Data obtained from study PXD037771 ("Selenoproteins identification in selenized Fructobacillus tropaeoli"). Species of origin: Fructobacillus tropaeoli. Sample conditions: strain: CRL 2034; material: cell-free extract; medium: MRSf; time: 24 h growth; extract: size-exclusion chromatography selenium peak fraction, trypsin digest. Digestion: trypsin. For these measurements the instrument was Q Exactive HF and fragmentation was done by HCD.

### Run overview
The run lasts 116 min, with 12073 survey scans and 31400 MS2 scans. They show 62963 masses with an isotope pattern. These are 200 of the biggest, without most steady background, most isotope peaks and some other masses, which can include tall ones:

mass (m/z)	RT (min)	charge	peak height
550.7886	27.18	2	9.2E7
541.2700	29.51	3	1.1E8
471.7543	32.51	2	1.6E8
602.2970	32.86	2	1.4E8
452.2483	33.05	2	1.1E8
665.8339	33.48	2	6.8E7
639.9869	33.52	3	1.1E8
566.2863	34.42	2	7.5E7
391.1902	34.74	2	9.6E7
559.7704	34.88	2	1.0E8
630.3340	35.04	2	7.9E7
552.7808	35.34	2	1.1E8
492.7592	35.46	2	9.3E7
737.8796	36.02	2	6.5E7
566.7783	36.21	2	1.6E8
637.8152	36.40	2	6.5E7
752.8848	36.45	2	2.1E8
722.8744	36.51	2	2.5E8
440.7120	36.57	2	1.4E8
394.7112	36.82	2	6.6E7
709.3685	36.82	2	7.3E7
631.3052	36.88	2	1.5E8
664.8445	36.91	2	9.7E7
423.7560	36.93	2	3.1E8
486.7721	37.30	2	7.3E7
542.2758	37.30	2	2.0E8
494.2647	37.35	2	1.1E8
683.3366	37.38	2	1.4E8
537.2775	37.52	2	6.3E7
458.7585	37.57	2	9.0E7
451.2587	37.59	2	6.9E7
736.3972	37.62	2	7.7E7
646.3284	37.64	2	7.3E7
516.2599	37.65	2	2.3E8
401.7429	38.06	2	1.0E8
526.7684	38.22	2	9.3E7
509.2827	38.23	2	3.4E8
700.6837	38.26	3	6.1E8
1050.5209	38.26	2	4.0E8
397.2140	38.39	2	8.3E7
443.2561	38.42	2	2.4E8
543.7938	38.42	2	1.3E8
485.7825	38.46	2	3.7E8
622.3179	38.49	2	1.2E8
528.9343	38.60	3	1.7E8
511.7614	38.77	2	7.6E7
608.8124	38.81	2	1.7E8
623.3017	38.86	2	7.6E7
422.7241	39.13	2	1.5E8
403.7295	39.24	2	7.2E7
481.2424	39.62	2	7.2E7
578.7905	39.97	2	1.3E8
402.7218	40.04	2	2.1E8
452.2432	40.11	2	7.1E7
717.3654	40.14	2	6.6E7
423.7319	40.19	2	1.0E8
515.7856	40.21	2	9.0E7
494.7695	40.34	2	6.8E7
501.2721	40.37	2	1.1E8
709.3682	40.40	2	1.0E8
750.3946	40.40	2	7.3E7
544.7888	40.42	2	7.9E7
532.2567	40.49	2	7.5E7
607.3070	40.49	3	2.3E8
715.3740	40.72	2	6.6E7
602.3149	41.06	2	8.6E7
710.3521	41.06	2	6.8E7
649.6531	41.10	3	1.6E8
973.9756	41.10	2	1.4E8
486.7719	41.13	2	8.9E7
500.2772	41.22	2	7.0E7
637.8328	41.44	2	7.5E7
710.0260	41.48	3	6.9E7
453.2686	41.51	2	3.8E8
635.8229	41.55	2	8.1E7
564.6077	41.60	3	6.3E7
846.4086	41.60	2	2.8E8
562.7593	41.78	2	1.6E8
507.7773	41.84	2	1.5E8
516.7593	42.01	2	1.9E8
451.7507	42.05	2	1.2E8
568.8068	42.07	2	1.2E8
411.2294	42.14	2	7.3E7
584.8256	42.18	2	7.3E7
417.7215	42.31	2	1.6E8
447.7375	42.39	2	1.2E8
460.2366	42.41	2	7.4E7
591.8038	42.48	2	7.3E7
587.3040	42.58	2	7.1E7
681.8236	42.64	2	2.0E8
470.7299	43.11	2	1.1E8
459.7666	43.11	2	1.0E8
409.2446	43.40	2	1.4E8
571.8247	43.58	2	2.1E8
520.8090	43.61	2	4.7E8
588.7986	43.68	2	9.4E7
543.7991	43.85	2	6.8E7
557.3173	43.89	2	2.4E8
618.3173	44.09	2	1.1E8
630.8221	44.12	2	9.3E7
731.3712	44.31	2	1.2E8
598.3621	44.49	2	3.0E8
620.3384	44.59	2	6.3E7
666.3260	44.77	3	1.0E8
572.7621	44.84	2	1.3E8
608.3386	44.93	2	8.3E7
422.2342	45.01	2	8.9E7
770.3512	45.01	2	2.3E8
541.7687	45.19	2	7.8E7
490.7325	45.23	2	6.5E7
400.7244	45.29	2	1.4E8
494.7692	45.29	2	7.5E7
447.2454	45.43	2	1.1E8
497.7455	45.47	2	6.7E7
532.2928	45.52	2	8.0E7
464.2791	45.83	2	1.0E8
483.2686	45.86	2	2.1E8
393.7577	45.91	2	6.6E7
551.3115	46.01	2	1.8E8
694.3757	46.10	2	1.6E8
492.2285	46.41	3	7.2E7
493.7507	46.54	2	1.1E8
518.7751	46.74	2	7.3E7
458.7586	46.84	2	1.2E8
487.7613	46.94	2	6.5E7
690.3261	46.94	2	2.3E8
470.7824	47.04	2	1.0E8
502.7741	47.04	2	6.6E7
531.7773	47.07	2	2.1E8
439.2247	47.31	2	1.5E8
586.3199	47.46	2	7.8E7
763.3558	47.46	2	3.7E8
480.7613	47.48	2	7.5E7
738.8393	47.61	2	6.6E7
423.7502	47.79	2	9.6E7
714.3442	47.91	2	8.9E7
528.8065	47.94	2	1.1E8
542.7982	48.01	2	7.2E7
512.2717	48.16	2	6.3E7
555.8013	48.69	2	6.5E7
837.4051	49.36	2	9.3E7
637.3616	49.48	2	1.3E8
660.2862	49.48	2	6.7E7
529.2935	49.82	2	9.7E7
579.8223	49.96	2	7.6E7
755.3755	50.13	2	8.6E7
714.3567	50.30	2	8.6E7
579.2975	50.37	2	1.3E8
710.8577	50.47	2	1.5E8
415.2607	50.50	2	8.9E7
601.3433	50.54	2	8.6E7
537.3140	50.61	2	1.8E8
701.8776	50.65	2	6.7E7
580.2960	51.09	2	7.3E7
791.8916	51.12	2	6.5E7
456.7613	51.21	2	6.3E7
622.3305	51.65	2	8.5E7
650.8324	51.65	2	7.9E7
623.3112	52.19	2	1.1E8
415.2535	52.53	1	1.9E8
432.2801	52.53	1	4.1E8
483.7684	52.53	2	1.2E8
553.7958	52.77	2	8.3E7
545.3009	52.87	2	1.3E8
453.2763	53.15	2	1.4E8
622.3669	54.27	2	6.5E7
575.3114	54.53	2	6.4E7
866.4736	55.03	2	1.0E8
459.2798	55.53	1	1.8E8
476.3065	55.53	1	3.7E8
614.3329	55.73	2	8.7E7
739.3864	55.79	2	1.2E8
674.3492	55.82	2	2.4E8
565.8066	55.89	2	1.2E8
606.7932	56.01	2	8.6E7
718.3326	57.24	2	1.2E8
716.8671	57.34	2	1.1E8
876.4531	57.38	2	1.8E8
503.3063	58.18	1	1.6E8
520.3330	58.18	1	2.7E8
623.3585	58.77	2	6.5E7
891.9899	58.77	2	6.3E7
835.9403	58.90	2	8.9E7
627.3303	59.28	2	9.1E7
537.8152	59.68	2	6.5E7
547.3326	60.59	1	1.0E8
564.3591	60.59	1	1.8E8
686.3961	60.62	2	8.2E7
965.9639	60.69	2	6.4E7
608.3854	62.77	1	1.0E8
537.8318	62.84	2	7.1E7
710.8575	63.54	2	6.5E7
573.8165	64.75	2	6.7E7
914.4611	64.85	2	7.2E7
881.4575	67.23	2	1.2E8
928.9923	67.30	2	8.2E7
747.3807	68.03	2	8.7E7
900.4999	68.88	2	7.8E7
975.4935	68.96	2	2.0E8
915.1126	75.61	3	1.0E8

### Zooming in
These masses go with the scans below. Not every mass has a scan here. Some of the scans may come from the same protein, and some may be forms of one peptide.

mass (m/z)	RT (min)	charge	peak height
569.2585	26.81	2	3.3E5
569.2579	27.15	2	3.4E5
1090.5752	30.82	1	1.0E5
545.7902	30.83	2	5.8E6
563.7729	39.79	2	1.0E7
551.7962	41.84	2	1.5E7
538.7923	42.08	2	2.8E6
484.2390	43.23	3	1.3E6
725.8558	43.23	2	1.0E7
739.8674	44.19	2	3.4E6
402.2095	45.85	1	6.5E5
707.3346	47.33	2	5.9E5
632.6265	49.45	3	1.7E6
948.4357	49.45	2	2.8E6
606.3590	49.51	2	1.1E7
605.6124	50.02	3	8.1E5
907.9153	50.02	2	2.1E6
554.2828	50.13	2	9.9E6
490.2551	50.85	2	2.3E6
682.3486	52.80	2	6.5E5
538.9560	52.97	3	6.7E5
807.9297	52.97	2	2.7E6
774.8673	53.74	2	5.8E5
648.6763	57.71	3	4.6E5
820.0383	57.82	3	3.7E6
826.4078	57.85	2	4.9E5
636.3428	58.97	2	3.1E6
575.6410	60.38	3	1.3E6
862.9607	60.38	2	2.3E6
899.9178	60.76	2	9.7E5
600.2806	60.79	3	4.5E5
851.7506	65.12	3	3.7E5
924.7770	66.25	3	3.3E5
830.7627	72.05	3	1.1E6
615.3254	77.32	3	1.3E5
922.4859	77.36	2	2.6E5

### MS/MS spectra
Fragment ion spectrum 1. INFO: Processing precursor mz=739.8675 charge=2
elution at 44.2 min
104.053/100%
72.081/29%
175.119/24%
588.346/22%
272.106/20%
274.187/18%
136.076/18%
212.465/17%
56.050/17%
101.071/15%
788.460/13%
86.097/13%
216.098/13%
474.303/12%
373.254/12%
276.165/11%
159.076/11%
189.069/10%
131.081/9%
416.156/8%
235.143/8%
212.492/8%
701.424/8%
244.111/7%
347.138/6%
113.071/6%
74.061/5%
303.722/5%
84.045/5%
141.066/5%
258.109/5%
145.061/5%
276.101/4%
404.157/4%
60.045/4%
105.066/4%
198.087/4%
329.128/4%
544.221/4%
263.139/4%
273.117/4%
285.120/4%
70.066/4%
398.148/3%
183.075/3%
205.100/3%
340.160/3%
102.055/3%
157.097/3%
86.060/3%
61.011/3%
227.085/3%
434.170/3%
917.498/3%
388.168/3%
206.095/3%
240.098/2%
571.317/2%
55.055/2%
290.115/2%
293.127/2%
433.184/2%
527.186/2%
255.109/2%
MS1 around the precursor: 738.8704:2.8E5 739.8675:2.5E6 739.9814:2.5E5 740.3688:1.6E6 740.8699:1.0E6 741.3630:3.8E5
Leading candidate: GTMGSQESINTVVR [secure]
From: Permease component (ProW) (R53137_KAKDMLNK_01396, A0ABN9YXW1)
What each peak is: 175.119: y1 +R; 274.187: y2 +V; 373.254: y3 +V; 474.303: y4 +T; 588.346: y5 +N; 701.424: y6 +I; 788.460: y7 +S; 917.498: y8 +E; 159.076: b2 +GT; 290.115: b3 +M; 347.138: b4 +G; 434.170: b5 +S; 571.317: y5-NH3; 141.066: b2-H2O; 272.106: b3-H2O; 329.128: b4-H2O; 416.156: b5-H2O; 544.221: b6-H2O; 131.081: a2; 145.061: internal GS; 189.069: internal MG; 198.087: internal SQ-H2O; 216.098: internal SQ; 240.098: internal QE-H2O; 255.109: internal GSQ-H2O; 258.109: internal QE; 273.117: internal GSQ; 276.101: internal MGS; 404.157: internal MGSQ; 60.045: imm S; 72.081: imm V; 74.061: imm T; 84.045: imm E-H2O; 86.097: imm L/I; 101.071: imm Q; 102.055: imm E; 104.053: imm M

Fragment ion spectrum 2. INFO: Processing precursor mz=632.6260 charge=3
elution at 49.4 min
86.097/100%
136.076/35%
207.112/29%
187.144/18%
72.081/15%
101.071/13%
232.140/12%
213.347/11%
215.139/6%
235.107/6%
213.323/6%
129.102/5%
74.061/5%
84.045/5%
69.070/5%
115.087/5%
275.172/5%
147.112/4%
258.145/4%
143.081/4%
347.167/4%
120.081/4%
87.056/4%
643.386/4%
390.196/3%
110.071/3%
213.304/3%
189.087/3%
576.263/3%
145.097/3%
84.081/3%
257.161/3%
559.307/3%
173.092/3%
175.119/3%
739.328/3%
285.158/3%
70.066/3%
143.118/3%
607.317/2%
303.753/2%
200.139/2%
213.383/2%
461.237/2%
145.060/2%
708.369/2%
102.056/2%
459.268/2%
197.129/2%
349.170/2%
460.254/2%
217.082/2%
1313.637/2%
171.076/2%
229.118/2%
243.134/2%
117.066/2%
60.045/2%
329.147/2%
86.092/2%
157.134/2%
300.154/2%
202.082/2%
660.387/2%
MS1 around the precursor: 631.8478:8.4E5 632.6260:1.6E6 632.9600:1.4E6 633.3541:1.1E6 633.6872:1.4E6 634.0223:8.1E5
Leading candidate: GSQGDVNGIITDYDADQK [probable]
From: Cell shape-determining protein MreC (mreC, A0A3F3H172)
What each peak is: 147.112: y1 +K; 74.061: y1(2+); 275.172: y2 +Q; 390.196: y3 +D; 461.237: y4 +A; 576.263: y5 +D; 739.328: y6 +Y; 145.060: b2 +GS; 129.102: y1-H2O; 257.161: y2-H2O; 258.145: y2-NH3; 117.066: a2; 187.144: internal IT-CO; 189.087: internal TD-CO; 197.129: internal IT-H2O; 215.139: internal IT; 217.082: internal TD; 285.158: internal NGI; 329.147: internal DVN; 60.045: imm S; 72.081: imm V; 84.045: imm Q-NH3; 84.081: imm K-NH3; 86.097: imm L/I; 87.056: imm N; 101.071: imm Q; 136.076: imm Y

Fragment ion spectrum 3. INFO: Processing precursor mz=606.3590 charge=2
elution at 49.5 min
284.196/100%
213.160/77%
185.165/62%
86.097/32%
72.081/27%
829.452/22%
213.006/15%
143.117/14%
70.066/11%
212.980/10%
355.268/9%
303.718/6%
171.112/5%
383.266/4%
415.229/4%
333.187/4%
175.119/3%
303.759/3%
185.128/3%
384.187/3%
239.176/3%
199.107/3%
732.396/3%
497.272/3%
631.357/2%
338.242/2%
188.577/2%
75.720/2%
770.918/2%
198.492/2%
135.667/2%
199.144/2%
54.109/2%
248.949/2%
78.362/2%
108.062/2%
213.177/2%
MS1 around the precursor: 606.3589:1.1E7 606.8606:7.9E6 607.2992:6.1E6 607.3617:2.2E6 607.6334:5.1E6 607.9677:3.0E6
Leading candidate: VIAVPTNAIGTR [secure]
From: Cell shape-determining protein MreC (mreC, A0A3F3H172)
What each peak is: 175.119: y1 +R; 333.187: y3 +GT; 631.357: y6 +NAI; 732.396: y7 +T; 829.452: y8 +P; 415.229: y8(2+); 213.160: b2 +VI; 284.196: b3 +A; 383.266: b4 +V; 185.165: a2; 355.268: a4; 143.117: internal AV-CO; 171.112: internal AV; 185.128: internal IA; 199.107: internal PT; 384.187: internal PTNA; 497.272: internal PTNAI; 70.066: imm P; 72.081: imm V; 86.097: imm L/I

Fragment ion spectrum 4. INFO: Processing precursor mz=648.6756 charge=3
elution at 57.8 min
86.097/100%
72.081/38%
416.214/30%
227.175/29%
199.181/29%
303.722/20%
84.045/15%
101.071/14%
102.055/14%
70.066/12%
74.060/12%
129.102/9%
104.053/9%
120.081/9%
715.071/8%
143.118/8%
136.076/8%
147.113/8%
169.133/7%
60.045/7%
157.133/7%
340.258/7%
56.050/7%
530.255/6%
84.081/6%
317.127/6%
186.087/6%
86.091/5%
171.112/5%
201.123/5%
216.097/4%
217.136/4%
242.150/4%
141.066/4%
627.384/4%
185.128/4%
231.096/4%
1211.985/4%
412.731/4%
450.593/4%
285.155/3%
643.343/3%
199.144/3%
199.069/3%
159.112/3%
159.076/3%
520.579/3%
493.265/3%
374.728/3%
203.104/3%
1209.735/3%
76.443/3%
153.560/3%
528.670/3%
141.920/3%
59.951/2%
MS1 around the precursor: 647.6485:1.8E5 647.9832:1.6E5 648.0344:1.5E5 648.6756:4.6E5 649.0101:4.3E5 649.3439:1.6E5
Leading candidate: LLIMGQVTESQTINPGDK [probable]
From: Cell shape-determining protein MreC (mreC, A0A3F3H172)
What each peak is: 147.113: y1 +K; 74.060: y1(2+); 416.214: y4 +PGD; 530.255: y5 +N; 643.343: y6 +I; 227.175: b2 +LL; 340.258: b3 +I; 129.102: y1-H2O; 199.181: a2; 186.087: internal GQ; 201.123: internal VT; 203.104: internal TE-CO; 216.097: internal SQ; 231.096: internal TE; 285.155: internal GQV; 317.127: internal MGQ; 60.045: imm S; 70.066: imm P; 72.081: imm V; 84.045: imm E-H2O; 84.081: imm K-NH3; 86.097: imm L/I; 101.071: imm Q; 102.055: imm E; 104.053: imm M

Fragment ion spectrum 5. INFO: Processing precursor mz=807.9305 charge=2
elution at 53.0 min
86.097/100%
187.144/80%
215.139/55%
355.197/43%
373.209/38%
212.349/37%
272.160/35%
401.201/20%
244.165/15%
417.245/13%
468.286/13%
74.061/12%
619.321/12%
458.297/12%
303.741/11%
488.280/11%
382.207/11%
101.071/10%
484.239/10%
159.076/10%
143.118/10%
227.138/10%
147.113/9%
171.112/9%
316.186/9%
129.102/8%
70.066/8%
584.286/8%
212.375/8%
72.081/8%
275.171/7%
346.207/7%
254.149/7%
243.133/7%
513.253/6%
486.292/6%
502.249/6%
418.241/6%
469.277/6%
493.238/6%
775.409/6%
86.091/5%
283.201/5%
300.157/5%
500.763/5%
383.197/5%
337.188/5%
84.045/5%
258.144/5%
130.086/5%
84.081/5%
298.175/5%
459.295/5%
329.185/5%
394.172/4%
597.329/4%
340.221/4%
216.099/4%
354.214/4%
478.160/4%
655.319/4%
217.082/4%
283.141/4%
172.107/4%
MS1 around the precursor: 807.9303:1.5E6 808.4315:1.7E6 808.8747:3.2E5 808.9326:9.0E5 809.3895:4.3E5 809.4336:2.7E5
Leading candidate: TITGIEPGAGVMAAAQK [secure]
From: Permease component (ProW) (R53137_KAKDMLNK_01396, A0ABN9YXW1)
What each peak is: 147.113: y1 +K; 275.171: y2 +Q; 346.207: y3 +A; 417.245: y4 +A; 488.280: y5 +A; 619.321: y6 +M; 775.409: y8 +GV; 500.763: y11(2+) +PGA; 215.139: b2 +TI; 316.186: b3 +T; 373.209: b4 +G; 486.292: b5 +I; 129.102: y1-H2O; 130.086: y1-NH3; 258.144: y2-NH3; 329.185: y3-NH3; 298.175: b3-H2O; 355.197: b4-H2O; 468.286: b5-H2O; 597.329: b6-H2O; 74.061: a1; 187.144: a2; 458.297: a5; 143.118: internal GI-CO; 159.076: internal TG; 171.112: internal GI; 243.133: internal IE; 254.149: internal ITG-H2O; 272.160: internal ITG; 283.141: internal PGAG; 300.157: internal GIE; 382.207: internal PGAGV; 401.201: internal TGIE; 70.066: imm P; 72.081: imm V; 84.045: imm E-H2O; 84.081: imm K-NH3; 86.097: imm L/I; 101.071: imm Q

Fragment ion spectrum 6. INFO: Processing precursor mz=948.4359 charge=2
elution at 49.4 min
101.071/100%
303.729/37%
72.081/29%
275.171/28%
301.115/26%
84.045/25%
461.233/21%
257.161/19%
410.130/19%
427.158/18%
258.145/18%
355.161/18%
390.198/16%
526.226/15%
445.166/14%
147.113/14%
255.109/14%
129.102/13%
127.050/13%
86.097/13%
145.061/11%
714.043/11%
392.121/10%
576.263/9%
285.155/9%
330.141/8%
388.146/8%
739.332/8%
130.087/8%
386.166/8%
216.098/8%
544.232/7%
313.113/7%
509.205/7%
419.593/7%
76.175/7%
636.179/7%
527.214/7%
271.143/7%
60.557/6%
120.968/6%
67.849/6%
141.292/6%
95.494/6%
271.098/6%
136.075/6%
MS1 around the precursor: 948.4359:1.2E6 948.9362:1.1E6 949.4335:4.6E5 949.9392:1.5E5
The same neutral mass as scan 2, in a different charge state and at about the same time. Recurring here: scan 2's b2, y1, y2, y3, y4, y5 and y6.
Leading candidate: GSQGDVNGIITDYDADQK [secure]
From: Cell shape-determining protein MreC (mreC, A0A3F3H172)
What each peak is: 147.113: y1 +K; 275.171: y2 +Q; 390.198: y3 +D; 461.233: y4 +A; 576.263: y5 +D; 739.332: y6 +Y; 145.061: b2 +GS; 330.141: b4 +QG; 445.166: b5 +D; 544.232: b6 +V; 129.102: y1-H2O; 130.087: y1-NH3; 257.161: y2-H2O; 258.145: y2-NH3; 127.050: b2-H2O; 255.109: b3-H2O; 313.113: b4-NH3; 427.158: b5-H2O; 526.226: b6-H2O; 527.214: b6-NH3; 216.098: internal SQ; 271.143: internal VNG; 285.155: internal NGI; 301.115: internal QGD; 386.166: internal GDVN; 388.146: internal SQGD; 72.081: imm V; 84.045: imm Q-NH3; 86.097: imm L/I; 101.071: imm Q; 136.075: imm Y

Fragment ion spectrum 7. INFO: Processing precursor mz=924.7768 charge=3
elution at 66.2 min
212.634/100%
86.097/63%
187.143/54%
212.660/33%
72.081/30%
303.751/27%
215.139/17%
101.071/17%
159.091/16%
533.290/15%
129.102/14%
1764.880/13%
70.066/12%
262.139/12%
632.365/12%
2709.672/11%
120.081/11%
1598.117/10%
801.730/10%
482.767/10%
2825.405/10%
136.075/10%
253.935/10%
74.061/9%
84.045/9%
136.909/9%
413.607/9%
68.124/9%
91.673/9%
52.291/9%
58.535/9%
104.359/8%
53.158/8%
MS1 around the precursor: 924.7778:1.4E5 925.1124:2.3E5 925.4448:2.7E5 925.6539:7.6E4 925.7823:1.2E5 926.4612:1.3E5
Leading candidate: TIDSYGNLSGWNLQASSSGAMVSALDK [uncertain]
From: Permease component (ProW) (R53137_KAKDMLNK_01396, A0ABN9YXW1), if the peptide is right
What each peak is: 74.061: y1(2+) +K; 262.139: y2 +D; 533.290: y5 +SAL; 632.365: y6 +V; 1764.880: y17; 215.139: b2 +TI; 129.102: y1-H2O; 187.143: a2; 72.081: imm V; 84.045: imm Q-NH3; 86.097: imm L/I; 101.071: imm Q; 136.075: imm Y; 159.091: imm W

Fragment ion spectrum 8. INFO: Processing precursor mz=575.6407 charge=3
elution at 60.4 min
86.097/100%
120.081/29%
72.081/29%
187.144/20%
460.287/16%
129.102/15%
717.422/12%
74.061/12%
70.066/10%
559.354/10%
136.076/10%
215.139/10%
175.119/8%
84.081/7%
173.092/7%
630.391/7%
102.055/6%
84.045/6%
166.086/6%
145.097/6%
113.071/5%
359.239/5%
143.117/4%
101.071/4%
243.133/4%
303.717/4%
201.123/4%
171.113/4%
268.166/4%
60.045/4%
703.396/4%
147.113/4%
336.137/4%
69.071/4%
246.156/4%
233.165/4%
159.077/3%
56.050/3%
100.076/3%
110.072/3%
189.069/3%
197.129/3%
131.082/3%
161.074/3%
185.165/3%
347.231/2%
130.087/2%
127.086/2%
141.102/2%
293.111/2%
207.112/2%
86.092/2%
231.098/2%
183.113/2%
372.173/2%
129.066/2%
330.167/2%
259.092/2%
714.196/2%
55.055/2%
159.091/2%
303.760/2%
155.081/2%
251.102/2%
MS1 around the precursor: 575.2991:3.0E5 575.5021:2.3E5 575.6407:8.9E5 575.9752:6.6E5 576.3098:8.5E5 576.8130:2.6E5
Leading candidate: ATLTDYETISAVTIAR [secure]
From: Cell shape-determining protein MreC (mreC, A0A3F3H172)
What each peak is: 175.119: y1 +R; 246.156: y2 +A; 359.239: y3 +I; 460.287: y4 +T; 559.354: y5 +V; 630.391: y6 +A; 717.422: y7 +S; 173.092: b2 +AT; 155.081: b2-H2O; 268.166: b3-H2O; 145.097: a2; 131.082: internal SA-CO; 143.117: internal AV-CO; 159.077: internal SA; 171.113: internal AV; 183.113: internal IS-H2O; 187.144: internal TL-CO; 197.129: internal TL-H2O; 201.123: internal IS; 215.139: internal TL; 231.098: internal ET; 293.111: internal YE; 330.167: internal LTD; 60.045: imm S; 72.081: imm V; 74.061: imm T; 84.045: imm E-H2O; 86.097: imm L/I; 102.055: imm E; 136.076: imm Y

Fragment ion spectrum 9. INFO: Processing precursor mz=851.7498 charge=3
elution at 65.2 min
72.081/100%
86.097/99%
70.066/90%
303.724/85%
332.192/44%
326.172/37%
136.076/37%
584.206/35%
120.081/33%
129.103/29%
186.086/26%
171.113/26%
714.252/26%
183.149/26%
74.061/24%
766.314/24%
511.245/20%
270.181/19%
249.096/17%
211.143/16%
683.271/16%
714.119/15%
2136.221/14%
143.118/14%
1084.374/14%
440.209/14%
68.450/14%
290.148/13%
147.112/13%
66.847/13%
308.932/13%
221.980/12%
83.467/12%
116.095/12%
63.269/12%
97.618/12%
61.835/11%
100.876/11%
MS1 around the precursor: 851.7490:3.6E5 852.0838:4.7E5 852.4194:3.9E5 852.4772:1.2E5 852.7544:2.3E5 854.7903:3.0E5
Leading candidate: [-17.0265]-QHGYDVTITPLDNAVNWQSVANK [uncertain]
From: Permease component (ProW) (R53137_KAKDMLNK_01396, A0ABN9YXW1), if the peptide is right
What each peak is: 147.112: y1 +K; 74.061: y1(2+); 332.192: y3 +AN; 249.096: b2 +[-17.0265]-QH; 584.206: b5 +GYD; 683.271: b6 +V; 129.103: y1-H2O; 766.314: b7-H2O; 440.209: b8-H2O(2+); 143.118: internal AV-CO; 171.113: internal AV; 183.149: internal PL-CO; 186.086: internal NA; 211.143: internal PL; 326.172: internal PLD; 511.245: internal PLDNA; 70.066: imm P; 72.081: imm V; 86.097: imm L/I; 136.076: imm Y

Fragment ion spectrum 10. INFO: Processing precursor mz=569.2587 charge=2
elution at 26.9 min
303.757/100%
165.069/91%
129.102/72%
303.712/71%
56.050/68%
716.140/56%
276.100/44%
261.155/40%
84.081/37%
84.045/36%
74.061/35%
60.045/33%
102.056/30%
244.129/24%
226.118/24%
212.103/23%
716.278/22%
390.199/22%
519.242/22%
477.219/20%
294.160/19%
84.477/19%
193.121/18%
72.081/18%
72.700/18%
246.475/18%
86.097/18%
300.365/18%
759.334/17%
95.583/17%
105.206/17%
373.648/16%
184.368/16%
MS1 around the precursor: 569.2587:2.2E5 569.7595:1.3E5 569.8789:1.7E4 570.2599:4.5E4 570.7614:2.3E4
Leading candidate: M[+15.9949]QTLEEENK [secure]
From: Cell shape-determining protein MreC (mreC, A0A3F3H172)
What each peak is: 261.155: y2 +NK; 390.199: y3 +E; 519.242: y4 +E; 276.100: b2 +M[+15.9949]Q; 129.102: y1-H2O; 244.129: y2-NH3; 212.103: b2-CH4SO; 74.061: imm T; 84.045: imm E-H2O; 84.081: imm K-NH3; 86.097: imm L/I; 102.056: imm E

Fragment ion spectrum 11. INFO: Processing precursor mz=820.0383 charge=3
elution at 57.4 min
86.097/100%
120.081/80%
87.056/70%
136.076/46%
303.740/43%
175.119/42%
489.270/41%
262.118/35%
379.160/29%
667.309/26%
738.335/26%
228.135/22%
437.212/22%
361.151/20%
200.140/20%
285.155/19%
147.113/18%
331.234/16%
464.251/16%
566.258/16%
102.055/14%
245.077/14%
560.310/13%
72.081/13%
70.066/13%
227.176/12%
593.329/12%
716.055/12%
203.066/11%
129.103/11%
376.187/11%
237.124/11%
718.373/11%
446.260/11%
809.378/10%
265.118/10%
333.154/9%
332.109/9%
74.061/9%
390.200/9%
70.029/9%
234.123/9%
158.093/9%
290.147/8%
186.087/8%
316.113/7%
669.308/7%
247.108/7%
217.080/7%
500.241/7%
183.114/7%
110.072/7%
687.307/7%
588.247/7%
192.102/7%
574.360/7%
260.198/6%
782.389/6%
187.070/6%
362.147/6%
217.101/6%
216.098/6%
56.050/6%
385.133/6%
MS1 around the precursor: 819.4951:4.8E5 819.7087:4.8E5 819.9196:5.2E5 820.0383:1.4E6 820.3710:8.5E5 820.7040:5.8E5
Leading candidate: none found

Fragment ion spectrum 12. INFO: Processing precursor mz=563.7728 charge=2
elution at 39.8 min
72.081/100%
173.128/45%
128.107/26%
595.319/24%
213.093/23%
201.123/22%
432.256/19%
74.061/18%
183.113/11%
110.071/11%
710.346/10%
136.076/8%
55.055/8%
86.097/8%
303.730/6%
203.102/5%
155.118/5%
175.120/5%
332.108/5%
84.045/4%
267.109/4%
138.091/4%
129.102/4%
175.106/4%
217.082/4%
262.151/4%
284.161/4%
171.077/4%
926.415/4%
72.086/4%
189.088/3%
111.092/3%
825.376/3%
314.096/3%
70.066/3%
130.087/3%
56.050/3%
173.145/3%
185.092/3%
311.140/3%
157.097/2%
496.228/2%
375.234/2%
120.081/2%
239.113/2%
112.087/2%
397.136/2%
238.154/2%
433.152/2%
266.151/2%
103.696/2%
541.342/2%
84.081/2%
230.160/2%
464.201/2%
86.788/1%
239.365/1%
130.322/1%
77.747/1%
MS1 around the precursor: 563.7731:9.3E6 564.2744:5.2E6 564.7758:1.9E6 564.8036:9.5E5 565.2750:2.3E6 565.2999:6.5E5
Leading candidate: VTTDDYGLSR [secure]
From: Cell shape-determining protein MreC (mreC, A0A3F3H172)
What each peak is: 175.120: y1 +R; 262.151: y2 +S; 375.234: y3 +L; 432.256: y4 +G; 595.319: y5 +Y; 710.346: y6 +D; 825.376: y7 +D; 926.415: y8 +T; 201.123: b2 +VT; 183.113: b2-H2O; 284.161: b3-H2O; 173.128: a2; 175.106: internal TT-CO; 185.092: internal TT-H2O; 189.088: internal TD-CO; 203.102: internal TT; 217.082: internal TD; 314.096: internal TDD-H2O; 332.108: internal TDD; 72.081: imm V; 74.061: imm T; 86.097: imm L/I; 112.087: imm R-NH3; 136.076: imm Y

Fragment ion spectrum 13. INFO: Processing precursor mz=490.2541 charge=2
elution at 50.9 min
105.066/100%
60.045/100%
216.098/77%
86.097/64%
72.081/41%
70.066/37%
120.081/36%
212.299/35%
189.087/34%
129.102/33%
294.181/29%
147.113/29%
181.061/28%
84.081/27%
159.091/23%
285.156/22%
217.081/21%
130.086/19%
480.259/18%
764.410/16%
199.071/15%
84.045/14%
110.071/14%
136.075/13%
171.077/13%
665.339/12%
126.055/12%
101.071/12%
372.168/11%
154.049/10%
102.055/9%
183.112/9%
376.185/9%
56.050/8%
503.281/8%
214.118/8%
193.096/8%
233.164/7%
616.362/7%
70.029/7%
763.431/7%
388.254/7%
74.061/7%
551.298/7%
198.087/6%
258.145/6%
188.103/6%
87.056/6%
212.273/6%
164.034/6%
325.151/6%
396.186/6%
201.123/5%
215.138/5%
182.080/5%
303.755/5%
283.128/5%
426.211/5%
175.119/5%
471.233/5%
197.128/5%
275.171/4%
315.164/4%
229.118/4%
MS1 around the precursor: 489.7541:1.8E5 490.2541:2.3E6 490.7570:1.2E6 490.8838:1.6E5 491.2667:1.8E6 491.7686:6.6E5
Leading candidate: SQVNAWFK [secure]
From: Permease component (ProW) (R53137_KAKDMLNK_01396, A0ABN9YXW1)
What each peak is: 147.113: y1 +K; 294.181: y2 +F; 480.259: y3 +W; 551.298: y4 +A; 665.339: y5 +N; 764.410: y6 +V; 216.098: b2 +SQ; 315.164: b3 +V; 129.102: y1-H2O; 130.086: y1-NH3; 198.087: b2-H2O; 199.071: b2-NH3; 60.045: a1; 188.103: a2; 285.156: internal VNA; 372.168: internal NAW; 471.233: internal VNAW; 72.081: imm V; 84.045: imm Q-NH3; 84.081: imm K-NH3; 87.056: imm N; 101.071: imm Q; 120.081: imm F; 159.091: imm W

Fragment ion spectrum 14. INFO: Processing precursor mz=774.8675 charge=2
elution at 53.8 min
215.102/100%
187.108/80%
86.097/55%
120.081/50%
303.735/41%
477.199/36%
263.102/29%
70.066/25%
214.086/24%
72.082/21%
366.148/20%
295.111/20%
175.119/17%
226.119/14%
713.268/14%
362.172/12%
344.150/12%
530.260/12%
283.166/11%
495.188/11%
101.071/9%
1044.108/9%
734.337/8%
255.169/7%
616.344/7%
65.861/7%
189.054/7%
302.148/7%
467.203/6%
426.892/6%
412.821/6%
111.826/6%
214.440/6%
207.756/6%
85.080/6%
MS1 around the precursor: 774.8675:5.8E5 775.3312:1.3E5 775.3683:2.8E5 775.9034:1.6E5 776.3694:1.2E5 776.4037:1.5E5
Leading candidate: DVFDLPQSGAQTDR [probable]
From: Vicinal oxygen chelate (VOC) family (GloA) (R53137_KAKDMLNK_01434, A0ABM9N0R5)
What each peak is: 175.119: y1 +R; 734.337: y7; 215.102: b2 +DV; 362.172: b3 +F; 477.199: b4 +D; 187.108: a2; 226.119: internal PQ; 263.102: internal FD; 70.066: imm P; 72.082: imm V; 86.097: imm L/I; 101.071: imm Q; 120.081: imm F

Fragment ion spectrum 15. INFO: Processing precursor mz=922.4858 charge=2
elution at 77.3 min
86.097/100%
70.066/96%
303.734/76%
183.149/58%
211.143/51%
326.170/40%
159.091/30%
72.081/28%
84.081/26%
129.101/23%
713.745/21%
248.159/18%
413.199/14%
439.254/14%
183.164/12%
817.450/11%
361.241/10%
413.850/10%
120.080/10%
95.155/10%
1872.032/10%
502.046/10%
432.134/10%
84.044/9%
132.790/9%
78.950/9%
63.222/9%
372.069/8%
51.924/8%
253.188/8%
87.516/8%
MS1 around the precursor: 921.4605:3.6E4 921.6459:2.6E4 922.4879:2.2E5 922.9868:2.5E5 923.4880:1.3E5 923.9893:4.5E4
Leading candidate: LPIDSWVTDGVNWLTK [probable]
From: Permease component (ProW) (R53137_KAKDMLNK_01396, A0ABN9YXW1)
What each peak is: 248.159: y2 +TK; 361.241: y3 +L; 817.450: y7; 211.143: b2 +LP; 439.254: b4 +ID; 129.101: y1-H2O; 183.149: a2; 326.170: internal PID; 413.199: internal PIDS; 70.066: imm P; 72.081: imm V; 84.081: imm K-NH3; 86.097: imm L/I; 159.091: imm W

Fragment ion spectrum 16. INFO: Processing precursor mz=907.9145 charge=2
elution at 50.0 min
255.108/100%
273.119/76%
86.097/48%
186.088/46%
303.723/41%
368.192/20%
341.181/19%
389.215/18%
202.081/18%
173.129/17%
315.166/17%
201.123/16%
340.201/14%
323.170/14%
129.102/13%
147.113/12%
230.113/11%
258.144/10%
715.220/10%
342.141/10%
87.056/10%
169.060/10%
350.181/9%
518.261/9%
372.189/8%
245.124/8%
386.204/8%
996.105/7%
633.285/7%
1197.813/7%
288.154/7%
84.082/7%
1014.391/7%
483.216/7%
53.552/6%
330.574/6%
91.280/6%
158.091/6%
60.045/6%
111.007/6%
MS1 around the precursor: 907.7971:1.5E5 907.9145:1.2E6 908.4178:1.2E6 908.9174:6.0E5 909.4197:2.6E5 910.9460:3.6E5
Leading candidate: ANSISNLM[+15.9949]STFDENQK [probable]
From: Cell shape-determining protein MreC (mreC, A0A3F3H172)
What each peak is: 147.113: y1 +K; 389.215: y3 +NQ; 518.261: y4 +E; 633.285: y5 +D; 186.088: b2 +AN; 273.119: b3 +S; 386.204: b4 +I; 129.102: y1-H2O; 258.144: y2-NH3; 372.189: y3-NH3; 169.060: b2-NH3; 255.108: b3-H2O; 368.192: b4-H2O; 158.091: a2; 245.124: a3; 173.129: internal SI-CO; 201.123: internal SI; 202.081: internal NS; 288.154: internal SIS; 315.166: internal NSI; 60.045: imm S; 84.082: imm K-NH3; 86.097: imm L/I; 87.056: imm N

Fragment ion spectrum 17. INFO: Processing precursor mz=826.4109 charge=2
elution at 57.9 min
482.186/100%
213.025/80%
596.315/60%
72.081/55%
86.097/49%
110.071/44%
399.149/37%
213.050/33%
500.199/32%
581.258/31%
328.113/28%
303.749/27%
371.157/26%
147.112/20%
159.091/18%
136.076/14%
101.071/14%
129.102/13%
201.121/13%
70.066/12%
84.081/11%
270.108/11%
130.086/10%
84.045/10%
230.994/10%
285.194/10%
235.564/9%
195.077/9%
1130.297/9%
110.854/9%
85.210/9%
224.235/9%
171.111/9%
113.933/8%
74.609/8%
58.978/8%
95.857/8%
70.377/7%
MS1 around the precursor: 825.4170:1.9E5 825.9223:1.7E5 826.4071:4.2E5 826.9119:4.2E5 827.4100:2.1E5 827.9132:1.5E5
Leading candidate: [-17.0265]-QTDATVSAWLPNTHK [probable]
From: Permease component (ProW) (R53137_KAKDMLNK_01396, A0ABN9YXW1)
What each peak is: 147.112: y1 +K; 596.315: y5; 328.113: b3 +[-17.0265]-QTD; 399.149: b4 +A; 500.199: b5 +T; 129.102: y1-H2O; 130.086: y1-NH3; 195.077: b2-H2O; 482.186: b5-H2O; 581.258: b6-H2O; 84.045: a1; 371.157: a4; 201.121: internal TV; 70.066: imm P; 72.081: imm V; 84.081: imm K-NH3; 86.097: imm L/I; 101.071: imm Q; 110.071: imm H; 159.091: imm W

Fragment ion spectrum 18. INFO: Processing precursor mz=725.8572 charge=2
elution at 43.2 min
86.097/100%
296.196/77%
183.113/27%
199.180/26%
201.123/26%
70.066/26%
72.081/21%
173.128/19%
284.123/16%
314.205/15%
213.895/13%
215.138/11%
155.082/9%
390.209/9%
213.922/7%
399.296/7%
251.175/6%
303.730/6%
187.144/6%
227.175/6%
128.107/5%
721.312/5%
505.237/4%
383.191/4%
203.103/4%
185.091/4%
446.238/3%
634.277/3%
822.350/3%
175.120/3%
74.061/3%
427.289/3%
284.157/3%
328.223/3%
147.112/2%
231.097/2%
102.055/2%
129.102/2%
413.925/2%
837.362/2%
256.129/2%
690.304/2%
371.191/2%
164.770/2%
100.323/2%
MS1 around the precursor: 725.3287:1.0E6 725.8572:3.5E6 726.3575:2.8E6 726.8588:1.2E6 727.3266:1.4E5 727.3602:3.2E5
Leading candidate: VTLISDTSEDTNR [secure]
From: Cell shape-determining protein MreC (mreC, A0A3F3H172)
What each peak is: 175.120: y1 +R; 390.209: y3 +TN; 505.237: y4 +D; 634.277: y5 +E; 721.312: y6 +S; 822.350: y7 +T; 201.123: b2 +VT; 314.205: b3 +L; 427.289: b4 +I; 183.113: b2-H2O; 296.196: b3-H2O; 173.128: a2; 399.296: a4; 187.144: internal TL-CO; 199.180: internal LI-CO; 215.138: internal TL; 227.175: internal LI; 328.223: internal TLI; 72.081: imm V; 74.061: imm T; 86.097: imm L/I; 102.055: imm E

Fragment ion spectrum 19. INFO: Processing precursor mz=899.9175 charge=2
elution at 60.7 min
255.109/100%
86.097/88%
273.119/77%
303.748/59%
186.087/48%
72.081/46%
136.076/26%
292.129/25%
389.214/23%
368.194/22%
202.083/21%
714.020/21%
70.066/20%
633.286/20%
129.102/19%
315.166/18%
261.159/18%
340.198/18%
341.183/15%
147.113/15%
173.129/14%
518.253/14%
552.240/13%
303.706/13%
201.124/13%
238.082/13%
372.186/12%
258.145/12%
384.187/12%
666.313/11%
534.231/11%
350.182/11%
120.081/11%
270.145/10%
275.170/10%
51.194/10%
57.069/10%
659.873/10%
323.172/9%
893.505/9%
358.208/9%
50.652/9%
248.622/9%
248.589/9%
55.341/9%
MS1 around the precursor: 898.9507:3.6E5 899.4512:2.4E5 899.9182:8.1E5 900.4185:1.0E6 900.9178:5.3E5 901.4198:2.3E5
Compared with scan 16, the neutral mass is about 15.99 Da lighter. Shared peaks include scan 16's b2, b3, y1, y3, y4 and y5.
Leading candidate: ANSISNLMSTFDENQK [probable]
From: Cell shape-determining protein MreC (mreC, A0A3F3H172)
What each peak is: 147.113: y1 +K; 275.170: y2 +Q; 389.214: y3 +N; 518.253: y4 +E; 633.286: y5 +D; 186.087: b2 +AN; 273.119: b3 +S; 129.102: y1-H2O; 258.145: y2-NH3; 372.186: y3-NH3; 255.109: b3-H2O; 368.194: b4-H2O; 173.129: internal SI-CO; 201.124: internal SI; 202.083: internal NS; 315.166: internal NSI; 86.097: imm L/I; 120.081: imm F

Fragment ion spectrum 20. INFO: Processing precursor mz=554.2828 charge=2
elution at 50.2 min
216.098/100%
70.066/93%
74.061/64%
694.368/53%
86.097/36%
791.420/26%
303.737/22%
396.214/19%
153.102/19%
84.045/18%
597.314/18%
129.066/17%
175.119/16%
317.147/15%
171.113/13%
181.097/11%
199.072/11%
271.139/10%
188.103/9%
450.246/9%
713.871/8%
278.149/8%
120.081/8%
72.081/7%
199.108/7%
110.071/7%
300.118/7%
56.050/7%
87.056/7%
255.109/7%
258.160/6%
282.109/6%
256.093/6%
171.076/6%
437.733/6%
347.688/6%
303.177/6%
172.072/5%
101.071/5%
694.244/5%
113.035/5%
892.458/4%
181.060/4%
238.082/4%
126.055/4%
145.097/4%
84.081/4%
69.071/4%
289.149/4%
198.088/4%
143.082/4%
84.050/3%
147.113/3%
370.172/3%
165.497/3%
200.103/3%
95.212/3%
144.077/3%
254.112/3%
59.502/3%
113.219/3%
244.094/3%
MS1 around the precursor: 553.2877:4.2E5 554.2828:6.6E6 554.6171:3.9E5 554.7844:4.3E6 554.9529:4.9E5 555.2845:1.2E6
Leading candidate: TNTPPFFQR [secure]
From: Cell shape-determining protein MreC (mreC, A0A3F3H172)
What each peak is: 175.119: y1 +R; 303.177: y2 +Q; 450.246: y3 +F; 597.314: y4 +F; 694.368: y5 +P; 347.688: y5(2+); 791.420: y6 +P; 396.214: y6(2+); 892.458: y7 +T; 216.098: b2 +TN; 317.147: b3 +T; 437.733: y7-H2O(2+); 198.088: b2-H2O; 199.072: b2-NH3; 300.118: b3-NH3; 74.061: a1; 188.103: a2; 289.149: a3; 171.113: internal TP-CO; 181.097: internal TP-H2O; 199.108: internal TP; 70.066: imm P; 84.045: imm Q-NH3; 87.056: imm N; 101.071: imm Q; 120.081: imm F

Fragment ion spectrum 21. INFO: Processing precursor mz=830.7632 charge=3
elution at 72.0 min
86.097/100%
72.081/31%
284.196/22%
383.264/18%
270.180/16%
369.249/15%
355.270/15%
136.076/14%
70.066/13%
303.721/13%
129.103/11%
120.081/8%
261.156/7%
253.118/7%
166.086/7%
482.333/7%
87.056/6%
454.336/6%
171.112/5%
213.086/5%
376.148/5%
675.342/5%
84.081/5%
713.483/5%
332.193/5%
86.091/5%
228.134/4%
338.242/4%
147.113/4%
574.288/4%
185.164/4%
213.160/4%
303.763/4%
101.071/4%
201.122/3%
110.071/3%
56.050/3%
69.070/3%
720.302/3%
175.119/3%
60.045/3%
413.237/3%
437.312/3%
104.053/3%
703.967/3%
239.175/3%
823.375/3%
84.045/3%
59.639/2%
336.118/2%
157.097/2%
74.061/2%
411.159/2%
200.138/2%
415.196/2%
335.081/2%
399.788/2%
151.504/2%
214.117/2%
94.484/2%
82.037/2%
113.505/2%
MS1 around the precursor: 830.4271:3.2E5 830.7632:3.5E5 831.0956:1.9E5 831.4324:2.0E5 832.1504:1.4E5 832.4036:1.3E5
Leading candidate: LGLVVPDYMNVNSIADLTNQANK as its M+1 isotope [probable]
From: Permease component (ProW) (R53137_KAKDMLNK_01396, A0ABN9YXW1)
What each peak is: 147.113: y1 +K; 74.061: y1(2+); 261.156: y2 +N; 332.193: y3 +A; 574.288: y5 +NQ; 675.342: y6 +T; 171.112: b2 +LG; 284.196: b3 +L; 383.264: b4 +V; 482.333: b5 +V; 129.103: y1-H2O; 355.270: a4; 454.336: a5; 185.164: internal LV-CO; 201.122: internal SI; 213.086: internal PD; 213.160: internal LV; 214.117: internal NV; 270.180: internal GLV; 369.249: internal GLVV; 376.148: internal PDY; 413.237: internal IADL; 415.196: internal NVNS; 720.302: internal PDYMNV; 60.045: imm S; 70.066: imm P; 72.081: imm V; 84.045: imm Q-NH3; 84.081: imm K-NH3; 86.097: imm L/I; 87.056: imm N; 101.071: imm Q; 104.053: imm M; 136.076: imm Y

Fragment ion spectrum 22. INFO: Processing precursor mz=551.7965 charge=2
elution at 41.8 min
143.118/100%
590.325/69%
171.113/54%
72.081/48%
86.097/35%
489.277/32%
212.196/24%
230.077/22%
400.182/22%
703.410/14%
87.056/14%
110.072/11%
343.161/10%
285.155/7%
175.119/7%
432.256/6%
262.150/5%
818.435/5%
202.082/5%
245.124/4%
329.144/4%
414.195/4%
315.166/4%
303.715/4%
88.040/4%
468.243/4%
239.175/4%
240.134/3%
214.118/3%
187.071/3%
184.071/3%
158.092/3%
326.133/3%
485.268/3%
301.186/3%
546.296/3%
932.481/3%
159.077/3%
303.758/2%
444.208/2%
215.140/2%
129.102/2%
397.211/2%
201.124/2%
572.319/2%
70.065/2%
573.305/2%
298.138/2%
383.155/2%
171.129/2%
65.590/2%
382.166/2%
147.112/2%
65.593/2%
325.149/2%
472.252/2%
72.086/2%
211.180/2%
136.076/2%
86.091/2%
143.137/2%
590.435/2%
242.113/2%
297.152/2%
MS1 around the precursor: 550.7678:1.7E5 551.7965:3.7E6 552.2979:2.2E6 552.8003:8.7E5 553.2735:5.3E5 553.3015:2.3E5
Leading candidate: AVNDITGGISR [secure]
From: Cell shape-determining protein MreC (mreC, A0A3F3H172)
What each peak is: 175.119: y1 +R; 262.150: y2 +S; 432.256: y4 +GI; 489.277: y5 +G; 590.325: y6 +T; 703.410: y7 +I; 818.435: y8 +D; 932.481: y9 +N; 171.113: b2 +AV; 285.155: b3 +N; 400.182: b4 +D; 158.092: y1-NH3; 245.124: y2-NH3; 472.252: y5-NH3; 572.319: y6-H2O; 383.155: b4-NH3; 143.118: a2; 159.077: internal TG; 201.124: internal IS; 202.082: internal ND-CO; 214.118: internal VN; 215.140: internal IT; 230.077: internal ND; 315.166: internal GGIS; 329.144: internal VND; 343.161: internal NDI; 444.208: internal NDIT; 72.081: imm V; 86.097: imm L/I; 87.056: imm N; 88.040: imm D

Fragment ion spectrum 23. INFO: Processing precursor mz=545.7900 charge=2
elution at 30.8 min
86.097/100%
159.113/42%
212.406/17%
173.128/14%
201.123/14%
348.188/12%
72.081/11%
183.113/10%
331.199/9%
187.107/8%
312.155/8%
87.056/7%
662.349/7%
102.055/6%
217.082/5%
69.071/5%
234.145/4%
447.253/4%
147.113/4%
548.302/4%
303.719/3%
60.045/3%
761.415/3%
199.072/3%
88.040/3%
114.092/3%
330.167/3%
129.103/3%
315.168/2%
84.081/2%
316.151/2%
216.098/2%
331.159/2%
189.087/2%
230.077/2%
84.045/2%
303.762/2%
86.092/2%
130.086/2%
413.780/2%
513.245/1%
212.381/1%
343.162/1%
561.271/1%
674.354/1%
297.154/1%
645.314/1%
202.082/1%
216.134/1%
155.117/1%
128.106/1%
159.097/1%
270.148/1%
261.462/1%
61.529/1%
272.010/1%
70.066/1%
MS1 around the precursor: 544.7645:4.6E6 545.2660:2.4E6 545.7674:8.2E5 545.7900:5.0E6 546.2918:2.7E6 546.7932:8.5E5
Leading candidate: ISEVNTVNSK [secure]
From: Cell shape-determining protein MreC (mreC, A0A3F3H172)
What each peak is: 147.113: y1 +K; 234.145: y2 +S; 348.188: y3 +N; 447.253: y4 +V; 548.302: y5 +T; 662.349: y6 +N; 761.415: y7 +V; 201.123: b2 +IS; 330.167: b3 +E; 129.103: y1-H2O; 130.086: y1-NH3; 216.134: y2-H2O; 331.159: y3-NH3; 645.314: y6-NH3; 183.113: b2-H2O; 312.155: b3-H2O; 173.128: a2; 189.087: internal SE-CO; 199.072: internal SE-H2O; 202.082: internal NS; 216.098: internal NT; 217.082: internal SE; 297.154: internal VNT-H2O; 315.168: internal VNT; 316.151: internal SEV; 343.162: internal EVN; 60.045: imm S; 72.081: imm V; 84.045: imm E-H2O; 84.081: imm K-NH3; 86.097: imm L/I; 87.056: imm N; 102.055: imm E

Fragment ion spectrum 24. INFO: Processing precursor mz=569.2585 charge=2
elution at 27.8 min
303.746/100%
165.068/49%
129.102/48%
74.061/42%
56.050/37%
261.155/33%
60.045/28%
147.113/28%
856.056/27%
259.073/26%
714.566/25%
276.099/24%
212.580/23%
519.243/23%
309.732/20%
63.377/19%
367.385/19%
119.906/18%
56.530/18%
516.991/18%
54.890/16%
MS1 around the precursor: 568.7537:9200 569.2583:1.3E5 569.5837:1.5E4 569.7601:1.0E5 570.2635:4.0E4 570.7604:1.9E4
Same precursor as scan 10. The peaks in common include that scan's b2, y2 and y4.
Leading candidate: M[+15.9949]QTLEEENK [secure]
From: Cell shape-determining protein MreC (mreC, A0A3F3H172)
What each peak is: 147.113: y1 +K; 261.155: y2 +N; 519.243: y4 +EE; 276.099: b2 +M[+15.9949]Q; 129.102: y1-H2O; 259.073: b2-NH3; 74.061: imm T

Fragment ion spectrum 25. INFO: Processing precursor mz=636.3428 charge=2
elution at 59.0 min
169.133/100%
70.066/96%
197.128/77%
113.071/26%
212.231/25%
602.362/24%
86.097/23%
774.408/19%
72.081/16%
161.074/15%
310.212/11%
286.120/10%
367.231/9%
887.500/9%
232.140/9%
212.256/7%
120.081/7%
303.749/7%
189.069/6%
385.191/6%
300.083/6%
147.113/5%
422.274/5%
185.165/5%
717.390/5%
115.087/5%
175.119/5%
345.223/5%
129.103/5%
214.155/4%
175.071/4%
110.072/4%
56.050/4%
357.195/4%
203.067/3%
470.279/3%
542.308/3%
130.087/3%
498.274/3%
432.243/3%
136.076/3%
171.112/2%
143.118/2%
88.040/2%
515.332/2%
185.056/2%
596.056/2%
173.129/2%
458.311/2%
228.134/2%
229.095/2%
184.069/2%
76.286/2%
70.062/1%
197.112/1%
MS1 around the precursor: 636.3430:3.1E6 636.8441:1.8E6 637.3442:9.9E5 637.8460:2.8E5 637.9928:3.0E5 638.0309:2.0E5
Leading candidate: GMPVLGDSGLIGR [secure]
From: Cell shape-determining protein MreC (mreC, A0A3F3H172)
What each peak is: 175.119: y1 +R; 232.140: y2 +G; 345.223: y3 +I; 458.311: y4 +L; 515.332: y5 +G; 602.362: y6 +S; 717.390: y7 +D; 774.408: y8 +G; 887.500: y9 +L; 542.308: y11(2+) +PV; 189.069: b2 +GM; 286.120: b3 +P; 385.191: b4 +V; 498.274: b5 +L; 161.074: a2; 357.195: a4; 470.279: a5; 143.118: internal LG-CO; 169.133: internal PV-CO; 171.112: internal LG; 175.071: internal DS-CO; 185.056: internal DS-H2O; 197.128: internal PV; 203.067: internal DS; 310.212: internal PVL; 70.066: imm P; 72.081: imm V; 86.097: imm L/I; 88.040: imm D

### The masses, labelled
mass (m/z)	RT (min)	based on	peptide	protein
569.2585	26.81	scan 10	M[+15.9949]QTLEEENK	mreC
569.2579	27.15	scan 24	M[+15.9949]QTLEEENK	mreC
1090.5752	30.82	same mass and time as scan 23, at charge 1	ISEVNTVNSK	mreC
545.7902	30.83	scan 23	ISEVNTVNSK	mreC
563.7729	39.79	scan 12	VTTDDYGLSR	mreC
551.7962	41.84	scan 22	AVNDITGGISR	mreC
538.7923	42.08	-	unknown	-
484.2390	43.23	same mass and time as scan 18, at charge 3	VTLISDTSEDTNR	mreC
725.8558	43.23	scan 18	VTLISDTSEDTNR	mreC
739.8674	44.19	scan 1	GTMGSQESINTVVR	Permease component (ProW) (A0ABN9YXW1)
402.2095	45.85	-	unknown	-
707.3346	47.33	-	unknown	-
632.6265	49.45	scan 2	GSQGDVNGIITDYDADQK	mreC
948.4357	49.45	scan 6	GSQGDVNGIITDYDADQK	mreC
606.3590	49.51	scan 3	VIAVPTNAIGTR	mreC
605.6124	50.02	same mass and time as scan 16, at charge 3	ANSISNLM[+15.9949]STFDENQK	mreC
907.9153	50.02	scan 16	ANSISNLM[+15.9949]STFDENQK	mreC
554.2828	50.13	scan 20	TNTPPFFQR	mreC
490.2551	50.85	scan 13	SQVNAWFK	Permease component (ProW) (A0ABN9YXW1)
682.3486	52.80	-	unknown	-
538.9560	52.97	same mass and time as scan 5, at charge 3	TITGIEPGAGVMAAAQK	Permease component (ProW) (A0ABN9YXW1)
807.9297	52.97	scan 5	TITGIEPGAGVMAAAQK	Permease component (ProW) (A0ABN9YXW1)
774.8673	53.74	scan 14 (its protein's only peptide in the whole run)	DVFDLPQSGAQTDR	Vicinal oxygen chelate (VOC) family (GloA) (A0ABM9N0R5) (rests on one peptide)
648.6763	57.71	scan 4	LLIMGQVTESQTINPGDK	mreC
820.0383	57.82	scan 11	unknown	-
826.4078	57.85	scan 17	[-17.0265]-QTDATVSAWLPNTHK	Permease component (ProW) (A0ABN9YXW1)
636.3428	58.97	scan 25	GMPVLGDSGLIGR	mreC
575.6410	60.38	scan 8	ATLTDYETISAVTIAR	mreC
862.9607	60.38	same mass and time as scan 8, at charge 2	ATLTDYETISAVTIAR	mreC
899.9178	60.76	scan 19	ANSISNLMSTFDENQK	mreC
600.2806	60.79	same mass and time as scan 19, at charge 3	ANSISNLMSTFDENQK	mreC
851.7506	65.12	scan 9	[-17.0265]-QHGYDVTITPLDNAVNWQSVANK (uncertain)	Permease component (ProW) (A0ABN9YXW1), if the peptide is right
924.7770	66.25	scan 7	TIDSYGNLSGWNLQASSSGAMVSALDK (uncertain)	Permease component (ProW) (A0ABN9YXW1), if the peptide is right
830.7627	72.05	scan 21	LGLVVPDYMNVNSIADLTNQANK as its M+1 isotope	Permease component (ProW) (A0ABN9YXW1)
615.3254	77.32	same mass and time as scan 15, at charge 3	LPIDSWVTDGVNWLTK	Permease component (ProW) (A0ABN9YXW1)
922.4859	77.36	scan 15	LPIDSWVTDGVNWLTK	Permease component (ProW) (A0ABN9YXW1)

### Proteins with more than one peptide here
- Scans 1, 5, 13, 15, 17 and 21: 6 peptides of Permease component (ProW) (R53137_KAKDMLNK_01396, A0ABN9YXW1). These scans cover residues 10-25, 367-381, 403-442, 501-514 and 564-571 of its 571 residues. Scans 7 and 9 may belong here too.
- Scans 2, 3, 4, 6, 8, 10, 12, 16, 18, 19, 20, 22, 23, 24 and 25: 12 peptides of Cell shape-determining protein MreC (mreC, A0A3F3H172). These scans cover residues 34-81, 96-104, 114-129, 151-186, 193-228 and 250-259 of its 284 residues.